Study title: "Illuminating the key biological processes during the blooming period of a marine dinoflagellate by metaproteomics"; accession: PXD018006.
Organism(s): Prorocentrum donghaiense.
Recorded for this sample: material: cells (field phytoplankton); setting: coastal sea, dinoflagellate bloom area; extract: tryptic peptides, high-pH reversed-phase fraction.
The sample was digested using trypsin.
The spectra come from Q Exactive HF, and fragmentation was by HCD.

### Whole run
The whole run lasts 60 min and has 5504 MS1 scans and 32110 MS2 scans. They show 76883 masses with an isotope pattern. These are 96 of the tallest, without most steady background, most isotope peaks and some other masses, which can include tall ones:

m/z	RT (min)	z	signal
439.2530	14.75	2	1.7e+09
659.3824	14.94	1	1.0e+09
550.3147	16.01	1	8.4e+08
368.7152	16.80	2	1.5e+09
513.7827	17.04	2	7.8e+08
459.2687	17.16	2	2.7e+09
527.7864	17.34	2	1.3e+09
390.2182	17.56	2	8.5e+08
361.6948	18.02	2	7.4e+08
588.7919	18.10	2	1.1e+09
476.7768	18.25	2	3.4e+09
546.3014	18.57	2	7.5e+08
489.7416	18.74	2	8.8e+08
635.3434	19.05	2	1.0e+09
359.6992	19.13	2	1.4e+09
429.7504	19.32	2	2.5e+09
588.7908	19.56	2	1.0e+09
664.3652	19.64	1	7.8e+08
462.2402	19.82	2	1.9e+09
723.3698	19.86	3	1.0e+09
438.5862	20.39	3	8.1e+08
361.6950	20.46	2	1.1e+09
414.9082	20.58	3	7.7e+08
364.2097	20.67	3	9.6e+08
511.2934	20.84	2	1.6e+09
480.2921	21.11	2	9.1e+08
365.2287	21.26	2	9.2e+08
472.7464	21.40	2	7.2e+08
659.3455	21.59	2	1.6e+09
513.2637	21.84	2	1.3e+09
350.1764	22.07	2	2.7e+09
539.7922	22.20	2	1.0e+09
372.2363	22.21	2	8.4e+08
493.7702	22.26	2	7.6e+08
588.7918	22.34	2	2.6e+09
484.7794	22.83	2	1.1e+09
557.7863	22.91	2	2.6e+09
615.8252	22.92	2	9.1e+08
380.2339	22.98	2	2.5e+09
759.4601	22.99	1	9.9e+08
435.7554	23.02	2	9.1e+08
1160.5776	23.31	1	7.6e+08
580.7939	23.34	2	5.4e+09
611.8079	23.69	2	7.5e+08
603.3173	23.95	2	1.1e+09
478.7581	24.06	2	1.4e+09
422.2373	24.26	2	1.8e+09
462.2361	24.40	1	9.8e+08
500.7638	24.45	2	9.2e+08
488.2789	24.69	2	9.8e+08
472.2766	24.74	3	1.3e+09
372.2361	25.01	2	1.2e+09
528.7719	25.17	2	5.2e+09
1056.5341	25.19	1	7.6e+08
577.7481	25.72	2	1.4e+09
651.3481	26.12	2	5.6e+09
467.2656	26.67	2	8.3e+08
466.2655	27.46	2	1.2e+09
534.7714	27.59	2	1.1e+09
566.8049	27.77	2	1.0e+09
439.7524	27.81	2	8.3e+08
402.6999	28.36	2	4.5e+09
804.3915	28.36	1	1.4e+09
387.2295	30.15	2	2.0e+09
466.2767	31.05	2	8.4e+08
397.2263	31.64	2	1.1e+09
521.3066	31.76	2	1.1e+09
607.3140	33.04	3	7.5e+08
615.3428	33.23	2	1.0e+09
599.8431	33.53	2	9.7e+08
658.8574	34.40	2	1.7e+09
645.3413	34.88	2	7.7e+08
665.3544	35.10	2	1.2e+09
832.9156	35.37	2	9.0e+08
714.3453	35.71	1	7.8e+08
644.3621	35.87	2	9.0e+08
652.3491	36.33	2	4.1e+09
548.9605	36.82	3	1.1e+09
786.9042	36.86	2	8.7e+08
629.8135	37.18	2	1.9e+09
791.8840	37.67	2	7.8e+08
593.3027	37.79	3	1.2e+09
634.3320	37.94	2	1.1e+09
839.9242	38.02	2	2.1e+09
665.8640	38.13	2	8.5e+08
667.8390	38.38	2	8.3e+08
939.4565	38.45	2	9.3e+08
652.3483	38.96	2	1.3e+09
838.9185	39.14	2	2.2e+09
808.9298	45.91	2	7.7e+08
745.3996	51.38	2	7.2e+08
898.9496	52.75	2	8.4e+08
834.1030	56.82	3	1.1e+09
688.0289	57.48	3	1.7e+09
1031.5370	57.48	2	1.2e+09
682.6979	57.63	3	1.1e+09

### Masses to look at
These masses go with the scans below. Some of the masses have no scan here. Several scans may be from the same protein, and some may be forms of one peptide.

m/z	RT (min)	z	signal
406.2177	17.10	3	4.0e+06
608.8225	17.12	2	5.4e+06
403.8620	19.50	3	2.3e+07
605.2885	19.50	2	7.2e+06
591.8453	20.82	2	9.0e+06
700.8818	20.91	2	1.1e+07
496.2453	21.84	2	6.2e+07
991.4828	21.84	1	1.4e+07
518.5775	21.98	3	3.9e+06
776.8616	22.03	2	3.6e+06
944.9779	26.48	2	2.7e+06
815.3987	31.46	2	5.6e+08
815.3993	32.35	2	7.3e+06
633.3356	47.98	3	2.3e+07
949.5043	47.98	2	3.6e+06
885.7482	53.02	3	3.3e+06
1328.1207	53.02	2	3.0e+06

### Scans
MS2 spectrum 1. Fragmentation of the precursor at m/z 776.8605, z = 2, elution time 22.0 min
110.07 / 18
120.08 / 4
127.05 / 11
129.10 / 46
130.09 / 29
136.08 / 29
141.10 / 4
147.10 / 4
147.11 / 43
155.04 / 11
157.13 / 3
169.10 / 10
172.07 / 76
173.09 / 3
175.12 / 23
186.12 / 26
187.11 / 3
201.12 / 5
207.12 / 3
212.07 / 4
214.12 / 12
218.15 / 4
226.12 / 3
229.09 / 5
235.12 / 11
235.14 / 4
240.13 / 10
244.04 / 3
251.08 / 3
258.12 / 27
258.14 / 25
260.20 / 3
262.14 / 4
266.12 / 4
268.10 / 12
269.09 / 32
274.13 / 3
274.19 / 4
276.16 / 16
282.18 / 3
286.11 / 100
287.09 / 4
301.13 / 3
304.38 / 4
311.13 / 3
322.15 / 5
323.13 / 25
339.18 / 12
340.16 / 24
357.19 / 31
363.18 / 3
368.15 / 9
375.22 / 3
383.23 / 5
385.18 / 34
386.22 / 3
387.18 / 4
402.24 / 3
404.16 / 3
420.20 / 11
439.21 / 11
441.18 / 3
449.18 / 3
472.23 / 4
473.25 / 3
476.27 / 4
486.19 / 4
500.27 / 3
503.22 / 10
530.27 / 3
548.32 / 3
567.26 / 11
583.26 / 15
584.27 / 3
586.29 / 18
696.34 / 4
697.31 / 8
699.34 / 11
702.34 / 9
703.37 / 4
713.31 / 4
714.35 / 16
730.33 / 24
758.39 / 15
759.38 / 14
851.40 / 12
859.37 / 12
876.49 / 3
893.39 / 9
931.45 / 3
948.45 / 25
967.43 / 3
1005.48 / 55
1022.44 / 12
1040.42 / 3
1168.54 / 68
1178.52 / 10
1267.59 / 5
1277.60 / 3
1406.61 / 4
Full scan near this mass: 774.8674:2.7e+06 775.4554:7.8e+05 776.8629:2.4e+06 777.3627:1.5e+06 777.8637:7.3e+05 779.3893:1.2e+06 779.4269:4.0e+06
Fragment matches:
110.07 Imm-H
120.08 Imm-F
129.10 y1-H2O
130.09 y1-NH3
136.08 Imm-Y
147.11 y1
155.04 b2-NH3
172.07 b2
186.12 internal-NV-CO
207.12 internal-PH-CO
214.12 internal-NV
229.09 internal-NN
235.12 internal-PH
258.12 a3
258.14 y2-H2O
266.12 internal-HQ
268.10 b3-H2O
269.09 b3-NH3
276.16 y2
286.11 b3
357.19 a4
363.18 internal-PHQ
368.15 b4-NH3
385.18 b4
420.20 b8²⁺
439.21 y3
586.29 y4
696.34 y5-H2O
697.31 y5-NH3
714.35 y5
851.40 y6
948.45 y7
967.43 b9
1005.48 y8
1168.54 y9
1267.59 y10
1406.61 b12
Ranked matches:
1) GNNVYGPHQFYEK 0.99
Protein: NAD-dependent epimerase/dehydratase domain-containing protein (PCOR1329_LOCUS19540, A0ABN9RCG3, Prorocentrum cordatum)

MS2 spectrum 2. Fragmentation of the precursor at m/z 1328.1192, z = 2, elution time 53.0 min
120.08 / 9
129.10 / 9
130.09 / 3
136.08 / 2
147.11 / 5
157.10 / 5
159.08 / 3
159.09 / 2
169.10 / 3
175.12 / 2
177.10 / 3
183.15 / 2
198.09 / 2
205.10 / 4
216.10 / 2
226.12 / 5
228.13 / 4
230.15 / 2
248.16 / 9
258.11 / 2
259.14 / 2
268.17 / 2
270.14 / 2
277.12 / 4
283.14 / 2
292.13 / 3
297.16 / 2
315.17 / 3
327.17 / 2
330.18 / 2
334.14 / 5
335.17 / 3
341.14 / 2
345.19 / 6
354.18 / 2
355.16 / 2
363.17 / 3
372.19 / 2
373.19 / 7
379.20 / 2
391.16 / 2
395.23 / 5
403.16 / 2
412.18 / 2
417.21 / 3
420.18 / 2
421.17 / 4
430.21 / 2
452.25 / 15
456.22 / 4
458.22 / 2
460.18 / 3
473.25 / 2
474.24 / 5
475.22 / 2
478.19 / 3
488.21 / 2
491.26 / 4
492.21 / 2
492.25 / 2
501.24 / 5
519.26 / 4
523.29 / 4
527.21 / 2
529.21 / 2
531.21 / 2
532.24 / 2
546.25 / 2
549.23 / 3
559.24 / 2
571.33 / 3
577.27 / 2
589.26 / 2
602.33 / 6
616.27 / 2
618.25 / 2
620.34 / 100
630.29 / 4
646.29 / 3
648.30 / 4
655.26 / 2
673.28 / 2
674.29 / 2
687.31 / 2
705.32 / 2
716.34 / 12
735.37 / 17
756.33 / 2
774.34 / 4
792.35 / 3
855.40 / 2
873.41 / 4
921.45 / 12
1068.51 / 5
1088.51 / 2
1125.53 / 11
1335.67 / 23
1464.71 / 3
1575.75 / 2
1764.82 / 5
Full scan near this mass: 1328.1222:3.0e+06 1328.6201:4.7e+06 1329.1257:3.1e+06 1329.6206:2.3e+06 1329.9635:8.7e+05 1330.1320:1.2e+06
Fragment matches:
120.08 Imm-F
129.10 a2
130.09 y1-NH3
147.11 y1
157.10 b2
159.08 internal-AS
159.09 Imm-W
169.10 internal-PA
177.10 internal-GF-CO
198.09 internal-ASG-H2O
205.10 internal-GF
216.10 internal-ASG
226.12 internal-PAG
228.13 b3
230.15 y2-H2O
248.16 y2
258.11 internal-QE
268.17 internal-PLG
277.12 internal-FE
292.13 internal-SGF
297.16 b4-H2O
315.17 b4
334.14 internal-GFE
341.14 internal-DPAG
354.18 b5-H2O
355.16 internal-QEP
363.17 internal-ASGF
372.19 b5
373.19 internal-PAGF
391.16 internal-GFEG
395.23 y3
421.17 internal-SGFE
452.25 y4
491.26 a6
501.24 b6-H2O
519.26 b6
523.29 y5
602.33 y6-H2O
620.34 y6
630.29 b7-H2O
648.30 b7
687.31 b8-H2O
705.32 b8
716.34 internal-PLGFWD
735.37 y7
774.34 b9-H2O
792.35 b9
873.41 b10-H2O
921.45 y8
1068.51 y9
1125.53 y10
1335.67 y12
1464.71 y13
1575.75 y14-NH3
1764.82 y16
Ranked matches:
1) GVASGFEGSVGDQEPLGFWDPAGFTK 0.99
Protein: Uncharacterized protein (PCOR1329_LOCUS7763, A0ABN9Q3V9, Prorocentrum cordatum)

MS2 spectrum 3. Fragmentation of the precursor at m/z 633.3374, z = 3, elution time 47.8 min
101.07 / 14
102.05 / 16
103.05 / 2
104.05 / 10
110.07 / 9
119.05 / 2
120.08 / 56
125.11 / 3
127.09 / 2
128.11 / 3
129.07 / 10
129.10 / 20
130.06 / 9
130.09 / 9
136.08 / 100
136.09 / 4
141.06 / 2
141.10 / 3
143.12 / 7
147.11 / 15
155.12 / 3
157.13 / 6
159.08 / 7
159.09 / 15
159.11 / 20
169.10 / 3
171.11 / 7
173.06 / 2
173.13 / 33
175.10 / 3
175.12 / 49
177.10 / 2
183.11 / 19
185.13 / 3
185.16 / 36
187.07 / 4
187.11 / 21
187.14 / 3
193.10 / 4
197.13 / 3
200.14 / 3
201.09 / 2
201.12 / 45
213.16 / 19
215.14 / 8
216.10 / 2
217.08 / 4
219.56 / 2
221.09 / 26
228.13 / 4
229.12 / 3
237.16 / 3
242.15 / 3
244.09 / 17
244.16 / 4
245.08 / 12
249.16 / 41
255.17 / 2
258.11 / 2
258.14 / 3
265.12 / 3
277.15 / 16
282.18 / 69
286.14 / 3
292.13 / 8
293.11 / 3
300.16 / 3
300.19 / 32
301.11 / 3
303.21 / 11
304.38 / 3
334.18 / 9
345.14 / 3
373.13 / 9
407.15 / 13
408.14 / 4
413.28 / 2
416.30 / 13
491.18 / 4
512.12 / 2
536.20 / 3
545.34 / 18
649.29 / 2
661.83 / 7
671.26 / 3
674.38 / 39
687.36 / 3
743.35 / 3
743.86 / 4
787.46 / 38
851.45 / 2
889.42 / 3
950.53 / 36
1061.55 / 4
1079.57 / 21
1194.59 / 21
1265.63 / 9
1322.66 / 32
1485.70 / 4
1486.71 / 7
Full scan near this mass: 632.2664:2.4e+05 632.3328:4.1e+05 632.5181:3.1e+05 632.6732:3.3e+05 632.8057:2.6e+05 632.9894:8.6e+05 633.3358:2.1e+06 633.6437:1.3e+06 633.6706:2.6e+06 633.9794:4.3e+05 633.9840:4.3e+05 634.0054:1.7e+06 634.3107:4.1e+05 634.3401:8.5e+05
Fragment matches:
101.07 internal-GA-CO
102.05 Imm-E
129.07 internal-GA
136.08 Imm-Y
159.08 internal-AD-CO
159.11 internal-SV-CO
169.10 internal-SV-H2O
173.13 a2
175.12 y1
183.11 b2-H2O
185.16 internal-VL-CO
187.07 internal-AD
187.11 internal-SV
193.10 internal-YG-CO
200.14 y3-NH3²⁺
201.12 b2
213.16 internal-VL
217.08 internal-DE-CO
221.09 internal-YG
244.09 internal-GAD
245.08 internal-DE
249.16 internal-LY-CO
265.12 internal-EY-CO
277.15 internal-LY
282.18 b3-H2O
292.13 internal-YGA
293.11 internal-EY
300.19 b3
303.21 y2
334.18 internal-LYG
373.13 internal-GADE
407.15 internal-YGAD
408.14 internal-DEY
413.28 b4
416.30 y3
545.34 y4
661.83 y11²⁺
674.38 y5
787.46 y6
950.53 y7
1061.55 y8-H2O
1079.57 y8
1194.59 y9
1265.63 y10
1322.66 y11
Ranked matches:
1) LSVLYGADEYLEELKR 0.99
Protein: Fatty acid desaturase domain-containing protein (PCOR1329_LOCUS19203, A0ABN9RDW9, Prorocentrum cordatum)

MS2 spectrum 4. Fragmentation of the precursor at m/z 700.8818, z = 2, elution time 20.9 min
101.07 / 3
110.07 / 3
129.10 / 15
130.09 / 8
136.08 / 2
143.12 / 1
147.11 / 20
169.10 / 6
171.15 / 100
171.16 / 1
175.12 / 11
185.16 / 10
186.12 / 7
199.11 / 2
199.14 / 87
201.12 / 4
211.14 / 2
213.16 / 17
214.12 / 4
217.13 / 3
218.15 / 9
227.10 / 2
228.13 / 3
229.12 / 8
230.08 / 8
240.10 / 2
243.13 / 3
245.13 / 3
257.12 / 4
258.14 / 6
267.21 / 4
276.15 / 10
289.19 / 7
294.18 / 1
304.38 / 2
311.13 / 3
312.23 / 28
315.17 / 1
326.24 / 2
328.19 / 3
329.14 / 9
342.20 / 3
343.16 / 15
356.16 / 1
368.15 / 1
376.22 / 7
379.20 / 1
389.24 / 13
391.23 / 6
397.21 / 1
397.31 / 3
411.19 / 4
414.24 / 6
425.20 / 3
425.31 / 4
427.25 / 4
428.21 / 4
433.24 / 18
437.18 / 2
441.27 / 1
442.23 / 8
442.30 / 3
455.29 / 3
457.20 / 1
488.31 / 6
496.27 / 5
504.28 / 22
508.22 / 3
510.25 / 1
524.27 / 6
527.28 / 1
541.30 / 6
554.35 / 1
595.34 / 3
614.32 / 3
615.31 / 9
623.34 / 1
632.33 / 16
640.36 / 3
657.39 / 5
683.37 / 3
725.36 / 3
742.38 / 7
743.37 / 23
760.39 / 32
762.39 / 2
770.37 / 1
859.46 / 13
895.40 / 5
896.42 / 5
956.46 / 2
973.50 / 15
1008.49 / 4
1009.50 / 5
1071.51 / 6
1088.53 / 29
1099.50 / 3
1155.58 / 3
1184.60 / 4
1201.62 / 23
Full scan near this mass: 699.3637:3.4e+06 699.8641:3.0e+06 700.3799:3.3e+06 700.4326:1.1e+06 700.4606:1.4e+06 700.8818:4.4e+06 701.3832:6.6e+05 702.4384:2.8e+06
Fragment matches:
101.07 Imm-Q
129.10 y1-H2O
130.09 y1-NH3
147.11 y1
171.15 a2
185.16 internal-VI-CO
186.12 internal-NV-CO
199.14 b2
201.12 y2-NH3
213.16 internal-VI
214.12 internal-NV
218.15 y2
228.13 internal-VQ
229.12 internal-ID
230.08 internal-DN
257.12 internal-QQ
289.19 y3
312.23 b3
328.19 internal-VID
329.14 internal-DNV
343.16 internal-IDN
376.22 y4
427.25 b4
433.24 y5
442.23 internal-VIDN
457.20 internal-DNVQ
504.28 y6
524.27 b5-NH3
541.30 b5
614.32 y7-H2O
615.31 y7-NH3
623.34 b6-NH3
632.33 y7
640.36 b6
742.38 y8-H2O
743.37 y8-NH3
760.39 y8
859.46 y9
973.50 y10
1071.51 y11-NH3
1088.53 y11
1201.62 y12
Ranked matches:
1) VVIDNVQQAGSAAK with an M+1 precursor 0.99
Protein: Sister chromatid cohesion protein (PCOR1329_LOCUS78635, A0ABN9XPE7, Prorocentrum cordatum)

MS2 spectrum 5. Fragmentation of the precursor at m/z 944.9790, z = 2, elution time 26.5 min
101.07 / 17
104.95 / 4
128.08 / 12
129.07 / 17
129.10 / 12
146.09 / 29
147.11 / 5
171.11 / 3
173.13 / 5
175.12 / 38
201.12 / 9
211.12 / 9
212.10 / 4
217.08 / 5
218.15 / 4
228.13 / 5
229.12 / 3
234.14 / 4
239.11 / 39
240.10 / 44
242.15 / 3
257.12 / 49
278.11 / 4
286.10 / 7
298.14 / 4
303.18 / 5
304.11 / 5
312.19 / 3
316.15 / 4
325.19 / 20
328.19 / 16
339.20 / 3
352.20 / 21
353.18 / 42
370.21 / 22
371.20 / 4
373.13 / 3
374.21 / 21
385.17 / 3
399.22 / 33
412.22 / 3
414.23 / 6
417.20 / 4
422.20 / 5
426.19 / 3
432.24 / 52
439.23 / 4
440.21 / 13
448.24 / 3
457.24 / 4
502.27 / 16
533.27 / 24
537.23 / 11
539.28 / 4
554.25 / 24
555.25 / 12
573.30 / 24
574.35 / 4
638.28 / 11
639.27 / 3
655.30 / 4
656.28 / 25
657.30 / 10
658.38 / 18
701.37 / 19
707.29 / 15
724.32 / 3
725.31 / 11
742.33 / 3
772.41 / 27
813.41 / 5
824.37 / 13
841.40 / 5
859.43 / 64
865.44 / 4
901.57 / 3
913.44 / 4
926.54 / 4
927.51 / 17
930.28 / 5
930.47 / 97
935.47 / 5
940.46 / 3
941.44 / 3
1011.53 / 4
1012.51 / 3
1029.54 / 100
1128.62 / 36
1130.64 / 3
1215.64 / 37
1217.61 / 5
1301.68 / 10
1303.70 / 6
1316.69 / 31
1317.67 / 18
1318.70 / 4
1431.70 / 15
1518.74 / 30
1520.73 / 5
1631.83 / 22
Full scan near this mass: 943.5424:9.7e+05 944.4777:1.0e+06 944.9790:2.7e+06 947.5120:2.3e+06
Fragment matches:
101.07 a1
171.11 internal-VA
173.13 internal-LS-CO
175.12 y1
201.12 internal-LS
217.08 internal-DT
239.11 b2-H2O
240.10 b2-NH3
242.15 internal-QL
257.12 b2
298.14 internal-LSD-H2O
303.18 y2
304.11 internal-SDT
316.15 internal-LSD
352.20 b3-H2O
353.18 b3-NH3
370.21 b3
374.21 y3
417.20 internal-LSDT
439.23 b4-H2O
440.21 b4-NH3
457.24 b4
502.27 y4
554.25 b5-H2O
573.30 y5
655.30 b6-H2O
656.28 b6-NH3
701.37 y6
742.33 b7-H2O
772.41 y7
841.40 b8-H2O
859.43 y8
913.44 y9-NH3
930.47 y9
935.47 parent-H2O²⁺
940.46 b9-H2O
1128.62 y11
1215.64 y12
1316.69 y13
1431.70 y14
1518.74 y15
1631.83 y16
Ranked matches:
1) QQLSDTSVVASAQAQAQR with an M+1 precursor 0.99
Protein: Sister chromatid cohesion protein (PCOR1329_LOCUS78635, A0ABN9XPE7, Prorocentrum cordatum)

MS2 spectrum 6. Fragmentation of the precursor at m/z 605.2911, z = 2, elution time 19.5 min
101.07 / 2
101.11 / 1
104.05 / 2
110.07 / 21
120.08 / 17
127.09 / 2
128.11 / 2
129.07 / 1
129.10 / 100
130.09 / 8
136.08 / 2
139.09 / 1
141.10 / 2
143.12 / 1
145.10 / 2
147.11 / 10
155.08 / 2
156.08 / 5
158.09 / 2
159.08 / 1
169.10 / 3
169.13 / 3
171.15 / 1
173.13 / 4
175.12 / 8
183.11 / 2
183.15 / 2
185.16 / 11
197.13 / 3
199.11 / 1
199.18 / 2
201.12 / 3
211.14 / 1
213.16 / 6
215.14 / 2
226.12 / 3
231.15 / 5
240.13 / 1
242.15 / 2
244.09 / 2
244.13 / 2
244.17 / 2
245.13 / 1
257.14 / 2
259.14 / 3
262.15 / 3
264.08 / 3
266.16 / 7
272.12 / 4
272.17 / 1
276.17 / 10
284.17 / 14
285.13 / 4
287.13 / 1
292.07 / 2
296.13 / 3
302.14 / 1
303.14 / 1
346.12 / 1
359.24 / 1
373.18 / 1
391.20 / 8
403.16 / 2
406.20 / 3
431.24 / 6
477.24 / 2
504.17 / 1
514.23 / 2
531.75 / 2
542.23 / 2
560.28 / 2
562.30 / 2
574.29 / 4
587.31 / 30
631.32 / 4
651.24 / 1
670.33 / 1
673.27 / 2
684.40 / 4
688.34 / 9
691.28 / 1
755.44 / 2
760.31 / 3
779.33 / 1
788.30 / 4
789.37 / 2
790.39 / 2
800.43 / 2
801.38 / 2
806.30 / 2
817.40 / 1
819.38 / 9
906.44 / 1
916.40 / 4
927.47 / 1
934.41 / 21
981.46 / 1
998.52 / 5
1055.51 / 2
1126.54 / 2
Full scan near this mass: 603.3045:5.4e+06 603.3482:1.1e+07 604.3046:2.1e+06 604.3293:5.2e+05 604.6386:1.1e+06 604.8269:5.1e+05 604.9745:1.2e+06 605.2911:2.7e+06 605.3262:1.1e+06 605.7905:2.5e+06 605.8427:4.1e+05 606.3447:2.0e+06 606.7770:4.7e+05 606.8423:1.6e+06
Fragment matches:
101.11 Imm-K
104.05 Imm-M
110.07 Imm-H
120.08 Imm-F
129.10 y1-H2O
130.09 y1-NH3
147.11 y1
259.14 b2-NH3
266.16 y2-H2O
276.17 b2
284.17 y2
373.18 b3-H2O
391.20 b3
431.24 y3
531.75 y9²⁺
560.28 y4
631.32 y5
670.33 y6-H2O
688.34 y6
779.33 b7
801.38 y7-H2O
819.38 y7
916.40 y8-H2O
934.41 y8
Ranked matches:
1) FKDMGAEFHK 0.99
Protein: lactoylglutathione lyase (PCOR1329_LOCUS42326, A0ABN9TU07, Prorocentrum cordatum)

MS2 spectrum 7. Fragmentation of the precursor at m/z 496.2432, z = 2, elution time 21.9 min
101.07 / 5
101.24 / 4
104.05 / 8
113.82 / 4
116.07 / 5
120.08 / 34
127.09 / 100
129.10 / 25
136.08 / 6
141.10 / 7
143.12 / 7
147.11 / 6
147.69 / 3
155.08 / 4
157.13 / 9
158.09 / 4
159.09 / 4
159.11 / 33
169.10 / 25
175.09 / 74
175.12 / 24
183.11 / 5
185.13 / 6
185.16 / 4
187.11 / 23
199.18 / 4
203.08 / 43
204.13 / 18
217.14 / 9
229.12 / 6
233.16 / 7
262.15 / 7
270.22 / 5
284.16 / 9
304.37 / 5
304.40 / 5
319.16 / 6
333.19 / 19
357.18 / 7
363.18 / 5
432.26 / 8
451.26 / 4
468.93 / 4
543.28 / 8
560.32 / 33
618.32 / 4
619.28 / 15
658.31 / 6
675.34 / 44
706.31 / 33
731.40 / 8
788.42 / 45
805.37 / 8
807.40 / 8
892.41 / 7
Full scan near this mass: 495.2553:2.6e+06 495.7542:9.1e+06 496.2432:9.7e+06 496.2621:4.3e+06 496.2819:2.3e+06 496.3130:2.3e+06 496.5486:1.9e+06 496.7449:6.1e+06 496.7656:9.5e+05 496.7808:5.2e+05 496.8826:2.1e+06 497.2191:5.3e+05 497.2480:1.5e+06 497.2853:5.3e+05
Fragment matches:
129.10 y1-H2O
147.11 y1
159.09 Imm-W
159.11 a2
169.10 b2-H2O
187.11 b2
204.13 y2
319.16 y3
619.28 y6
706.31 y7
805.37 y8
892.41 y9
Ranked matches:
1) VSVSGGWDGK 0.99
Protein: YdbS-like PH domain-containing protein (PCOR1329_LOCUS47765, A0ABN9UEN1, Prorocentrum cordatum)

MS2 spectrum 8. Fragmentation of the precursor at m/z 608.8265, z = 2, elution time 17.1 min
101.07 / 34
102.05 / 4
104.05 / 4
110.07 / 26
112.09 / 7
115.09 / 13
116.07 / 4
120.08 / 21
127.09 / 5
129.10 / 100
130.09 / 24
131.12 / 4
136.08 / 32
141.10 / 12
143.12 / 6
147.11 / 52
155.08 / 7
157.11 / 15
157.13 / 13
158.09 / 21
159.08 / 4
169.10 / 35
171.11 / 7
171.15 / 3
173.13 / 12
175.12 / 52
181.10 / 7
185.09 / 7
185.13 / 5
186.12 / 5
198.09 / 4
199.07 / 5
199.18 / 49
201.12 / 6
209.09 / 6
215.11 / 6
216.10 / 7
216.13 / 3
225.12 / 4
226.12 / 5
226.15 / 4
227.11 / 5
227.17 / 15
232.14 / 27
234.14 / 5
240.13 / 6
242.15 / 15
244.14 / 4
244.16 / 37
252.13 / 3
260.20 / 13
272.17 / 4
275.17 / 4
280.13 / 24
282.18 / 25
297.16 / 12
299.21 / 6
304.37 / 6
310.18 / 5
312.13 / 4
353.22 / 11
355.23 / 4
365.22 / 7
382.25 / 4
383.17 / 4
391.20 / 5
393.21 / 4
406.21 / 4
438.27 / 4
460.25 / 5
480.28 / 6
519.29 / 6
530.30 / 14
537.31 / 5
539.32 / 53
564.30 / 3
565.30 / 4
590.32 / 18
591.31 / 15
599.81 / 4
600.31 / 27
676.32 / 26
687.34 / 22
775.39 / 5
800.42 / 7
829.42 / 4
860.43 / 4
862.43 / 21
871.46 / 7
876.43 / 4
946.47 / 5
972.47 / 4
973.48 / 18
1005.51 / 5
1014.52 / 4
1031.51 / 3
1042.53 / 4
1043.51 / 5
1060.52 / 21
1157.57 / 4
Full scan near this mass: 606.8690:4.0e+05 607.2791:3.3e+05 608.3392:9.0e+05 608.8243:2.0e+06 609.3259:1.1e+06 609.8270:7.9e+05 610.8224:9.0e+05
Fragment matches:
102.05 Imm-E
112.09 Imm-R-NH3
157.11 y1-H2O
158.09 y1-NH3
175.12 y1
215.11 y2-NH3
227.11 b2-NH3
232.14 y2
244.14 b2
530.30 y5
599.81 parent-H2O²⁺
600.31 parent-NH3²⁺
687.34 b6
800.42 b7
860.43 y8
871.46 b8
1042.53 b10
1043.51 y10-NH3
1060.52 y10
Ranked matches:
1) RSLNSEIANGR 0.90
Protein: Uncharacterized protein (PCOR1329_LOCUS7763, A0ABN9Q3V9, Prorocentrum cordatum)

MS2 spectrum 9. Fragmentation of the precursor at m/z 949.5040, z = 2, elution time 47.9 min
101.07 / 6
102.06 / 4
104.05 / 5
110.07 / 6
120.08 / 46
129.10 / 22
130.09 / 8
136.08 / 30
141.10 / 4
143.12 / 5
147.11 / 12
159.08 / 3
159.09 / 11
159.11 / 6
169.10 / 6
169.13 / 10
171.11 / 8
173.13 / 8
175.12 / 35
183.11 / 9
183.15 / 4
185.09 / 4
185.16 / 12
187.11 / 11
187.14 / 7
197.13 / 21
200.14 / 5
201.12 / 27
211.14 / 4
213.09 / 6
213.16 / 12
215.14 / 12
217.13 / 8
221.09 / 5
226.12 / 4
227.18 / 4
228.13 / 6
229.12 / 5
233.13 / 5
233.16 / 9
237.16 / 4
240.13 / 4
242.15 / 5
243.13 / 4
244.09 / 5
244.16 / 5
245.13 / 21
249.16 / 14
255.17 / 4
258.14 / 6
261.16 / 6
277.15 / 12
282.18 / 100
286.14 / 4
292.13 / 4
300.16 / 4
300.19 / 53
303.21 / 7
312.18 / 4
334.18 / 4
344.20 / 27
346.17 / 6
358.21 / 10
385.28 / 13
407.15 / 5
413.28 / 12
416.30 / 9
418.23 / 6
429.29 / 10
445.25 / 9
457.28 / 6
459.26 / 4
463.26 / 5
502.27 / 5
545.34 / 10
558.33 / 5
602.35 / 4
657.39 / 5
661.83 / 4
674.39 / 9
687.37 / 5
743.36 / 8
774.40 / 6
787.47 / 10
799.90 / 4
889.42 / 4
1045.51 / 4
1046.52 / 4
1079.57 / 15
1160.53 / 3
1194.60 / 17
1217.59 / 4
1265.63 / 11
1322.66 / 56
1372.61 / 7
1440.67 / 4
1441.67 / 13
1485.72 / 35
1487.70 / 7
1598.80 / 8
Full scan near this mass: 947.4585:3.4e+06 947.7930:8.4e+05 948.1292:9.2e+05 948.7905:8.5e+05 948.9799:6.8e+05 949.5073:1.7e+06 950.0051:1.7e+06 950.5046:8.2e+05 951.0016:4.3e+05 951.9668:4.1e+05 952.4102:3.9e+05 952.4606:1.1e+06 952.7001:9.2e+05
Same neutral mass as scan 3, in a different charge state and at about the same time. The peaks in common include that scan's y4, y5, y6, y8, y9, y10, y11 and y11²⁺.
Fragment matches:
102.06 Imm-E
136.08 Imm-Y
159.11 internal-SV-CO
169.10 internal-SV-H2O
173.13 a2
175.12 y1
183.11 b2-H2O
185.16 internal-VL-CO
187.11 internal-SV
201.12 b2
213.16 internal-VL
215.14 internal-LE-CO
221.09 internal-YG
243.13 internal-LE
244.09 internal-GAD
249.16 internal-LY-CO
277.15 internal-LY
282.18 b3-H2O
292.13 internal-YGA
300.19 b3
303.21 y2
334.18 internal-LYG
385.28 a4
413.28 b4
416.30 y3
545.34 y4
558.33 b5-H2O
661.83 y11²⁺
674.39 y5
743.36 y12²⁺
787.47 y6
799.90 y13²⁺
1079.57 y8
1194.60 y9
1265.63 y10
1322.66 y11
1485.72 y12
1598.80 y13
Ranked matches:
1) LSVLYGADEYLEELKR 0.90
Protein: Fatty acid desaturase domain-containing protein (PCOR1329_LOCUS19203, A0ABN9RDW9, Prorocentrum cordatum)

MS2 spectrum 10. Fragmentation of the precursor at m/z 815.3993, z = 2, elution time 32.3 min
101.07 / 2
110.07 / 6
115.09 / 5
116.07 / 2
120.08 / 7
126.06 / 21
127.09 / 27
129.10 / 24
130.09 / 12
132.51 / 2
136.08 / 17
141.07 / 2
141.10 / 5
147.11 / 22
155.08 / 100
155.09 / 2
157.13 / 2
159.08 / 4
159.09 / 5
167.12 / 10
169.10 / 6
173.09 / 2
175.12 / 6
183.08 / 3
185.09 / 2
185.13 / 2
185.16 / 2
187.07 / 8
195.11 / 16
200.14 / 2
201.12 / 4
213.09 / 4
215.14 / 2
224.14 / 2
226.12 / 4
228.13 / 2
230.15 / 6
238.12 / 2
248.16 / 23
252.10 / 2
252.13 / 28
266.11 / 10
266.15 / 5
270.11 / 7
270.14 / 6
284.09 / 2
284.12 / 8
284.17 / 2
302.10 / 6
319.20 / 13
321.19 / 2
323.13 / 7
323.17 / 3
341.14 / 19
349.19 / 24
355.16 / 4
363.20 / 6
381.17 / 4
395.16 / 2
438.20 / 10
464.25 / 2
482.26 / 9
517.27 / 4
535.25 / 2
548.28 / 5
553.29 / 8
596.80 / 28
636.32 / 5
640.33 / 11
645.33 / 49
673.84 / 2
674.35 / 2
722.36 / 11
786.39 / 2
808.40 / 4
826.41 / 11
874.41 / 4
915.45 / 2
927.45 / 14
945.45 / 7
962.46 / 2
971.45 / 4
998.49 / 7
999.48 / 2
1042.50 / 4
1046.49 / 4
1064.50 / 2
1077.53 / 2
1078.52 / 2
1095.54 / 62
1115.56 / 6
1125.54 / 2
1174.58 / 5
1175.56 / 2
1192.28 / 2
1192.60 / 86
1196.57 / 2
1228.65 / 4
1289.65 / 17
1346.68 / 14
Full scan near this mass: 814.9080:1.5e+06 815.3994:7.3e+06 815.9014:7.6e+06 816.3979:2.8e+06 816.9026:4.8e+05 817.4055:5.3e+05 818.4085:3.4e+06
Fragment matches:
127.09 internal-PG-CO
129.10 y1-H2O
130.09 y1-NH3
136.08 Imm-Y
141.10 internal-PA-CO
147.11 y1
155.08 internal-PG
159.08 a2
159.09 Imm-W
167.12 internal-PP-CO
169.10 internal-PA
173.09 internal-AT
185.09 internal-DP-CO
187.07 b2
195.11 internal-PP
213.09 internal-DP
230.15 y2-H2O
248.16 y2
252.13 internal-PGP
266.11 b3-H2O
266.15 internal-PPA
270.11 internal-DPG
270.14 internal-PAT
284.12 b3
319.20 y3
323.13 b4-H2O
341.14 b4
349.19 internal-PGPP
363.20 internal-PPPA
438.20 b5
464.25 y4-H2O
482.26 y4
517.27 internal-PGPPPA
535.25 b6
548.28 y10²⁺
553.29 y5
596.80 y11²⁺
636.32 y12-H2O²⁺
640.33 y6
645.33 y12²⁺
673.84 y13²⁺
722.36 y14²⁺
808.40 y7-H2O
826.41 y7
927.45 y8
998.49 y9
1077.53 y10-H2O
1078.52 y10-NH3
1095.54 y10
1175.56 y11-NH3
1192.60 y11
1289.65 y12
1346.68 y13
Ranked matches:
1) ADPGPPPATWSAYATK 0.75
2) anything else 0.25

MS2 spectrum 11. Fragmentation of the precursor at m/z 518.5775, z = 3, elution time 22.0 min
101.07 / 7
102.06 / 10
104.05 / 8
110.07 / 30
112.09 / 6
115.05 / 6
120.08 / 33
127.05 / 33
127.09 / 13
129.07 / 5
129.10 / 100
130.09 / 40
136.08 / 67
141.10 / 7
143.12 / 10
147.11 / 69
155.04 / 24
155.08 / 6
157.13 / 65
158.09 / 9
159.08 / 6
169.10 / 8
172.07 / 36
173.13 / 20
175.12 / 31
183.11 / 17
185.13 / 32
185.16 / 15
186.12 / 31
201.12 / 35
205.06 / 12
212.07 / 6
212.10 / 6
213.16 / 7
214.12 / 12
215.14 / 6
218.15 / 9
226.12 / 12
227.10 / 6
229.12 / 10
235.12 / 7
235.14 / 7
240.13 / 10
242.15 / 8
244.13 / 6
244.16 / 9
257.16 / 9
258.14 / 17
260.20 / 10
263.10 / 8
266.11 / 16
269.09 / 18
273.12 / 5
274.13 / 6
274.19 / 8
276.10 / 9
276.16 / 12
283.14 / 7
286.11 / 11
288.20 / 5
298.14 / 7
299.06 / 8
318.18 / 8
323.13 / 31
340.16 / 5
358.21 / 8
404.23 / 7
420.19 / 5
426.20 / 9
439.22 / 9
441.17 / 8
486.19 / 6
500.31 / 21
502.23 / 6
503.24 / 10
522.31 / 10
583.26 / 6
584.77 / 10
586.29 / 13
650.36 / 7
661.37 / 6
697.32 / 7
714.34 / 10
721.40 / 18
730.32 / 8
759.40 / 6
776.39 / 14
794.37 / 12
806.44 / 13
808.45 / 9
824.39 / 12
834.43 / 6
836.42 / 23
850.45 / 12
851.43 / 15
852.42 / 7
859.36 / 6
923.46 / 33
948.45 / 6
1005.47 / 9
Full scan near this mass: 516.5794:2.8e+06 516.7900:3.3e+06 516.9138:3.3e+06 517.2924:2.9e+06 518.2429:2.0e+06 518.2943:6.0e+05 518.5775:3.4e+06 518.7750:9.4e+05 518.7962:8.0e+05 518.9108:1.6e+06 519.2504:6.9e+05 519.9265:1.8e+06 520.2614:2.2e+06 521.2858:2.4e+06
Fragment matches:
101.07 Imm-Q
102.06 Imm-E
110.07 Imm-H
120.08 Imm-F
129.10 y1-H2O
130.09 y1-NH3
136.08 Imm-Y
147.11 y1
155.04 b2-NH3
172.07 b2
258.14 y2-H2O
269.09 b3-NH3
276.16 y2
286.11 b3
420.19 b8²⁺
426.20 y6²⁺
439.22 y3
503.24 y8²⁺
584.77 y9²⁺
586.29 y4
697.32 y5-NH3
714.34 y5
948.45 y7
1005.47 y8
Ranked matches:
1) GNNVYGPHQFYEK with an M+1 precursor 0.99
Protein: NAD-dependent epimerase/dehydratase domain-containing protein (PCOR1329_LOCUS19540, A0ABN9RCG3, Prorocentrum cordatum)

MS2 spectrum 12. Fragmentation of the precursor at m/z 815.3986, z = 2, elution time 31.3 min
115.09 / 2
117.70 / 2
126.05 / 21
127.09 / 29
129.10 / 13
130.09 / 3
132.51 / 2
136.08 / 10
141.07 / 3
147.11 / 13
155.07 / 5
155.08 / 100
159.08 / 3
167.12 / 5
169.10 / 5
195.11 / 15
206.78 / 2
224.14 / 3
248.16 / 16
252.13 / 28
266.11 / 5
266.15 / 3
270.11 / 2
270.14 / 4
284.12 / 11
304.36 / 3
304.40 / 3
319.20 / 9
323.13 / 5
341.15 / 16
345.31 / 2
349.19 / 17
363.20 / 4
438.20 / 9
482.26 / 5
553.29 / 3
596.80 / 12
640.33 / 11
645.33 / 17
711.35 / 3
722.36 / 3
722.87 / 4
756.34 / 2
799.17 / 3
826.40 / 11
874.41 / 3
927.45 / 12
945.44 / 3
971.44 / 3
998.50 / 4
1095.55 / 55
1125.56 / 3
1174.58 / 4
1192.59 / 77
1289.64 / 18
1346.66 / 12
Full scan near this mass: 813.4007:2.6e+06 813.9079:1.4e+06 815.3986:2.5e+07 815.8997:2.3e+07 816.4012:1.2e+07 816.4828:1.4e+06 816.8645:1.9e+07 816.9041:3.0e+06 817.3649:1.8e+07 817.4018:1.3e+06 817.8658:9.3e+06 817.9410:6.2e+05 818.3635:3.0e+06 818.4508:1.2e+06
Fragment matches:
127.09 internal-PG-CO
129.10 y1-H2O
130.09 y1-NH3
136.08 Imm-Y
147.11 y1
155.08 internal-PG
159.08 a2
167.12 internal-PP-CO
169.10 internal-PA
195.11 internal-PP
248.16 y2
252.13 internal-PGP
266.11 b3-H2O
270.11 internal-DPG
270.14 internal-PAT
284.12 b3
319.20 y3
323.13 b4-H2O
341.15 b4
349.19 internal-PGPP
363.20 internal-PPPA
438.20 b5
482.26 y4
553.29 y5
596.80 y11²⁺
640.33 y6
645.33 y12²⁺
722.36 y14²⁺
722.87 y14²⁺ iso1
826.40 y7
927.45 y8
998.50 y9
1095.55 y10
1174.58 y11-H2O
1192.59 y11
1289.64 y12
1346.66 y13
Ranked matches:
1) ADPGPPPATWSAYATK 0.75
2) anything else 0.25

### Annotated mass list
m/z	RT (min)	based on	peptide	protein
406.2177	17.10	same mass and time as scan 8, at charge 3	RSLNSEIANGR	Uncharacterized protein (A0ABN9Q3V9)
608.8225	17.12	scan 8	RSLNSEIANGR	Uncharacterized protein (A0ABN9Q3V9)
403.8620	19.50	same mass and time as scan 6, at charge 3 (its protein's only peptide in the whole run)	FKDMGAEFHK	lactoylglutathione lyase (A0ABN9TU07) (rests on one peptide)
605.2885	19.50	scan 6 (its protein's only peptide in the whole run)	FKDMGAEFHK	lactoylglutathione lyase (A0ABN9TU07) (rests on one peptide)
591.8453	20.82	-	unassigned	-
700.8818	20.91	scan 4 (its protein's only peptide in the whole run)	VVIDNVQQAGSAAK with an M+1 precursor	Sister chromatid cohesion protein (A0ABN9XPE7) (rests on one peptide)
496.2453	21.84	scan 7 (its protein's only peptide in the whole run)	VSVSGGWDGK	YdbS-like PH domain-containing protein (A0ABN9UEN1) (rests on one peptide)
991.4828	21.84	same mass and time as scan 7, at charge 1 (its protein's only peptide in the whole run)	VSVSGGWDGK	YdbS-like PH domain-containing protein (A0ABN9UEN1) (rests on one peptide)
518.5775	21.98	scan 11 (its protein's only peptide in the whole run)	GNNVYGPHQFYEK with an M+1 precursor	NAD-dependent epimerase/dehydratase domain-containing protein (A0ABN9RCG3) (rests on one peptide)
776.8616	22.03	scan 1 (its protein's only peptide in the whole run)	GNNVYGPHQFYEK	NAD-dependent epimerase/dehydratase domain-containing protein (A0ABN9RCG3) (rests on one peptide)
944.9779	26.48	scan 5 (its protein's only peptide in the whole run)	QQLSDTSVVASAQAQAQR with an M+1 precursor	Sister chromatid cohesion protein (A0ABN9XPE7) (rests on one peptide)
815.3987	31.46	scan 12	ADPGPPPATWSAYATK (uncertain)	-
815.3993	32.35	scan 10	ADPGPPPATWSAYATK (uncertain)	-
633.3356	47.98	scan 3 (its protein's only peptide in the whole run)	LSVLYGADEYLEELKR	Fatty acid desaturase domain-containing protein (A0ABN9RDW9) (rests on one peptide)
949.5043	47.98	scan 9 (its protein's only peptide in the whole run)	LSVLYGADEYLEELKR	Fatty acid desaturase domain-containing protein (A0ABN9RDW9) (rests on one peptide)
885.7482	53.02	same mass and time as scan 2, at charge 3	GVASGFEGSVGDQEPLGFWDPAGFTK	Uncharacterized protein (A0ABN9Q3V9)
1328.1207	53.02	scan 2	GVASGFEGSVGDQEPLGFWDPAGFTK	Uncharacterized protein (A0ABN9Q3V9)

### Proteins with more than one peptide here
- Scans 2 and 8: 2 peptides of Uncharacterized protein (PCOR1329_LOCUS7763, A0ABN9Q3V9, Prorocentrum cordatum). These scans cover residues 226-236 and 284-309 of its 470 residues.
- Scans 4 and 5: 2 peptides of Sister chromatid cohesion protein (PCOR1329_LOCUS78635, A0ABN9XPE7, Prorocentrum cordatum). These scans cover residues 155-172 and 279-292 of its 500 residues.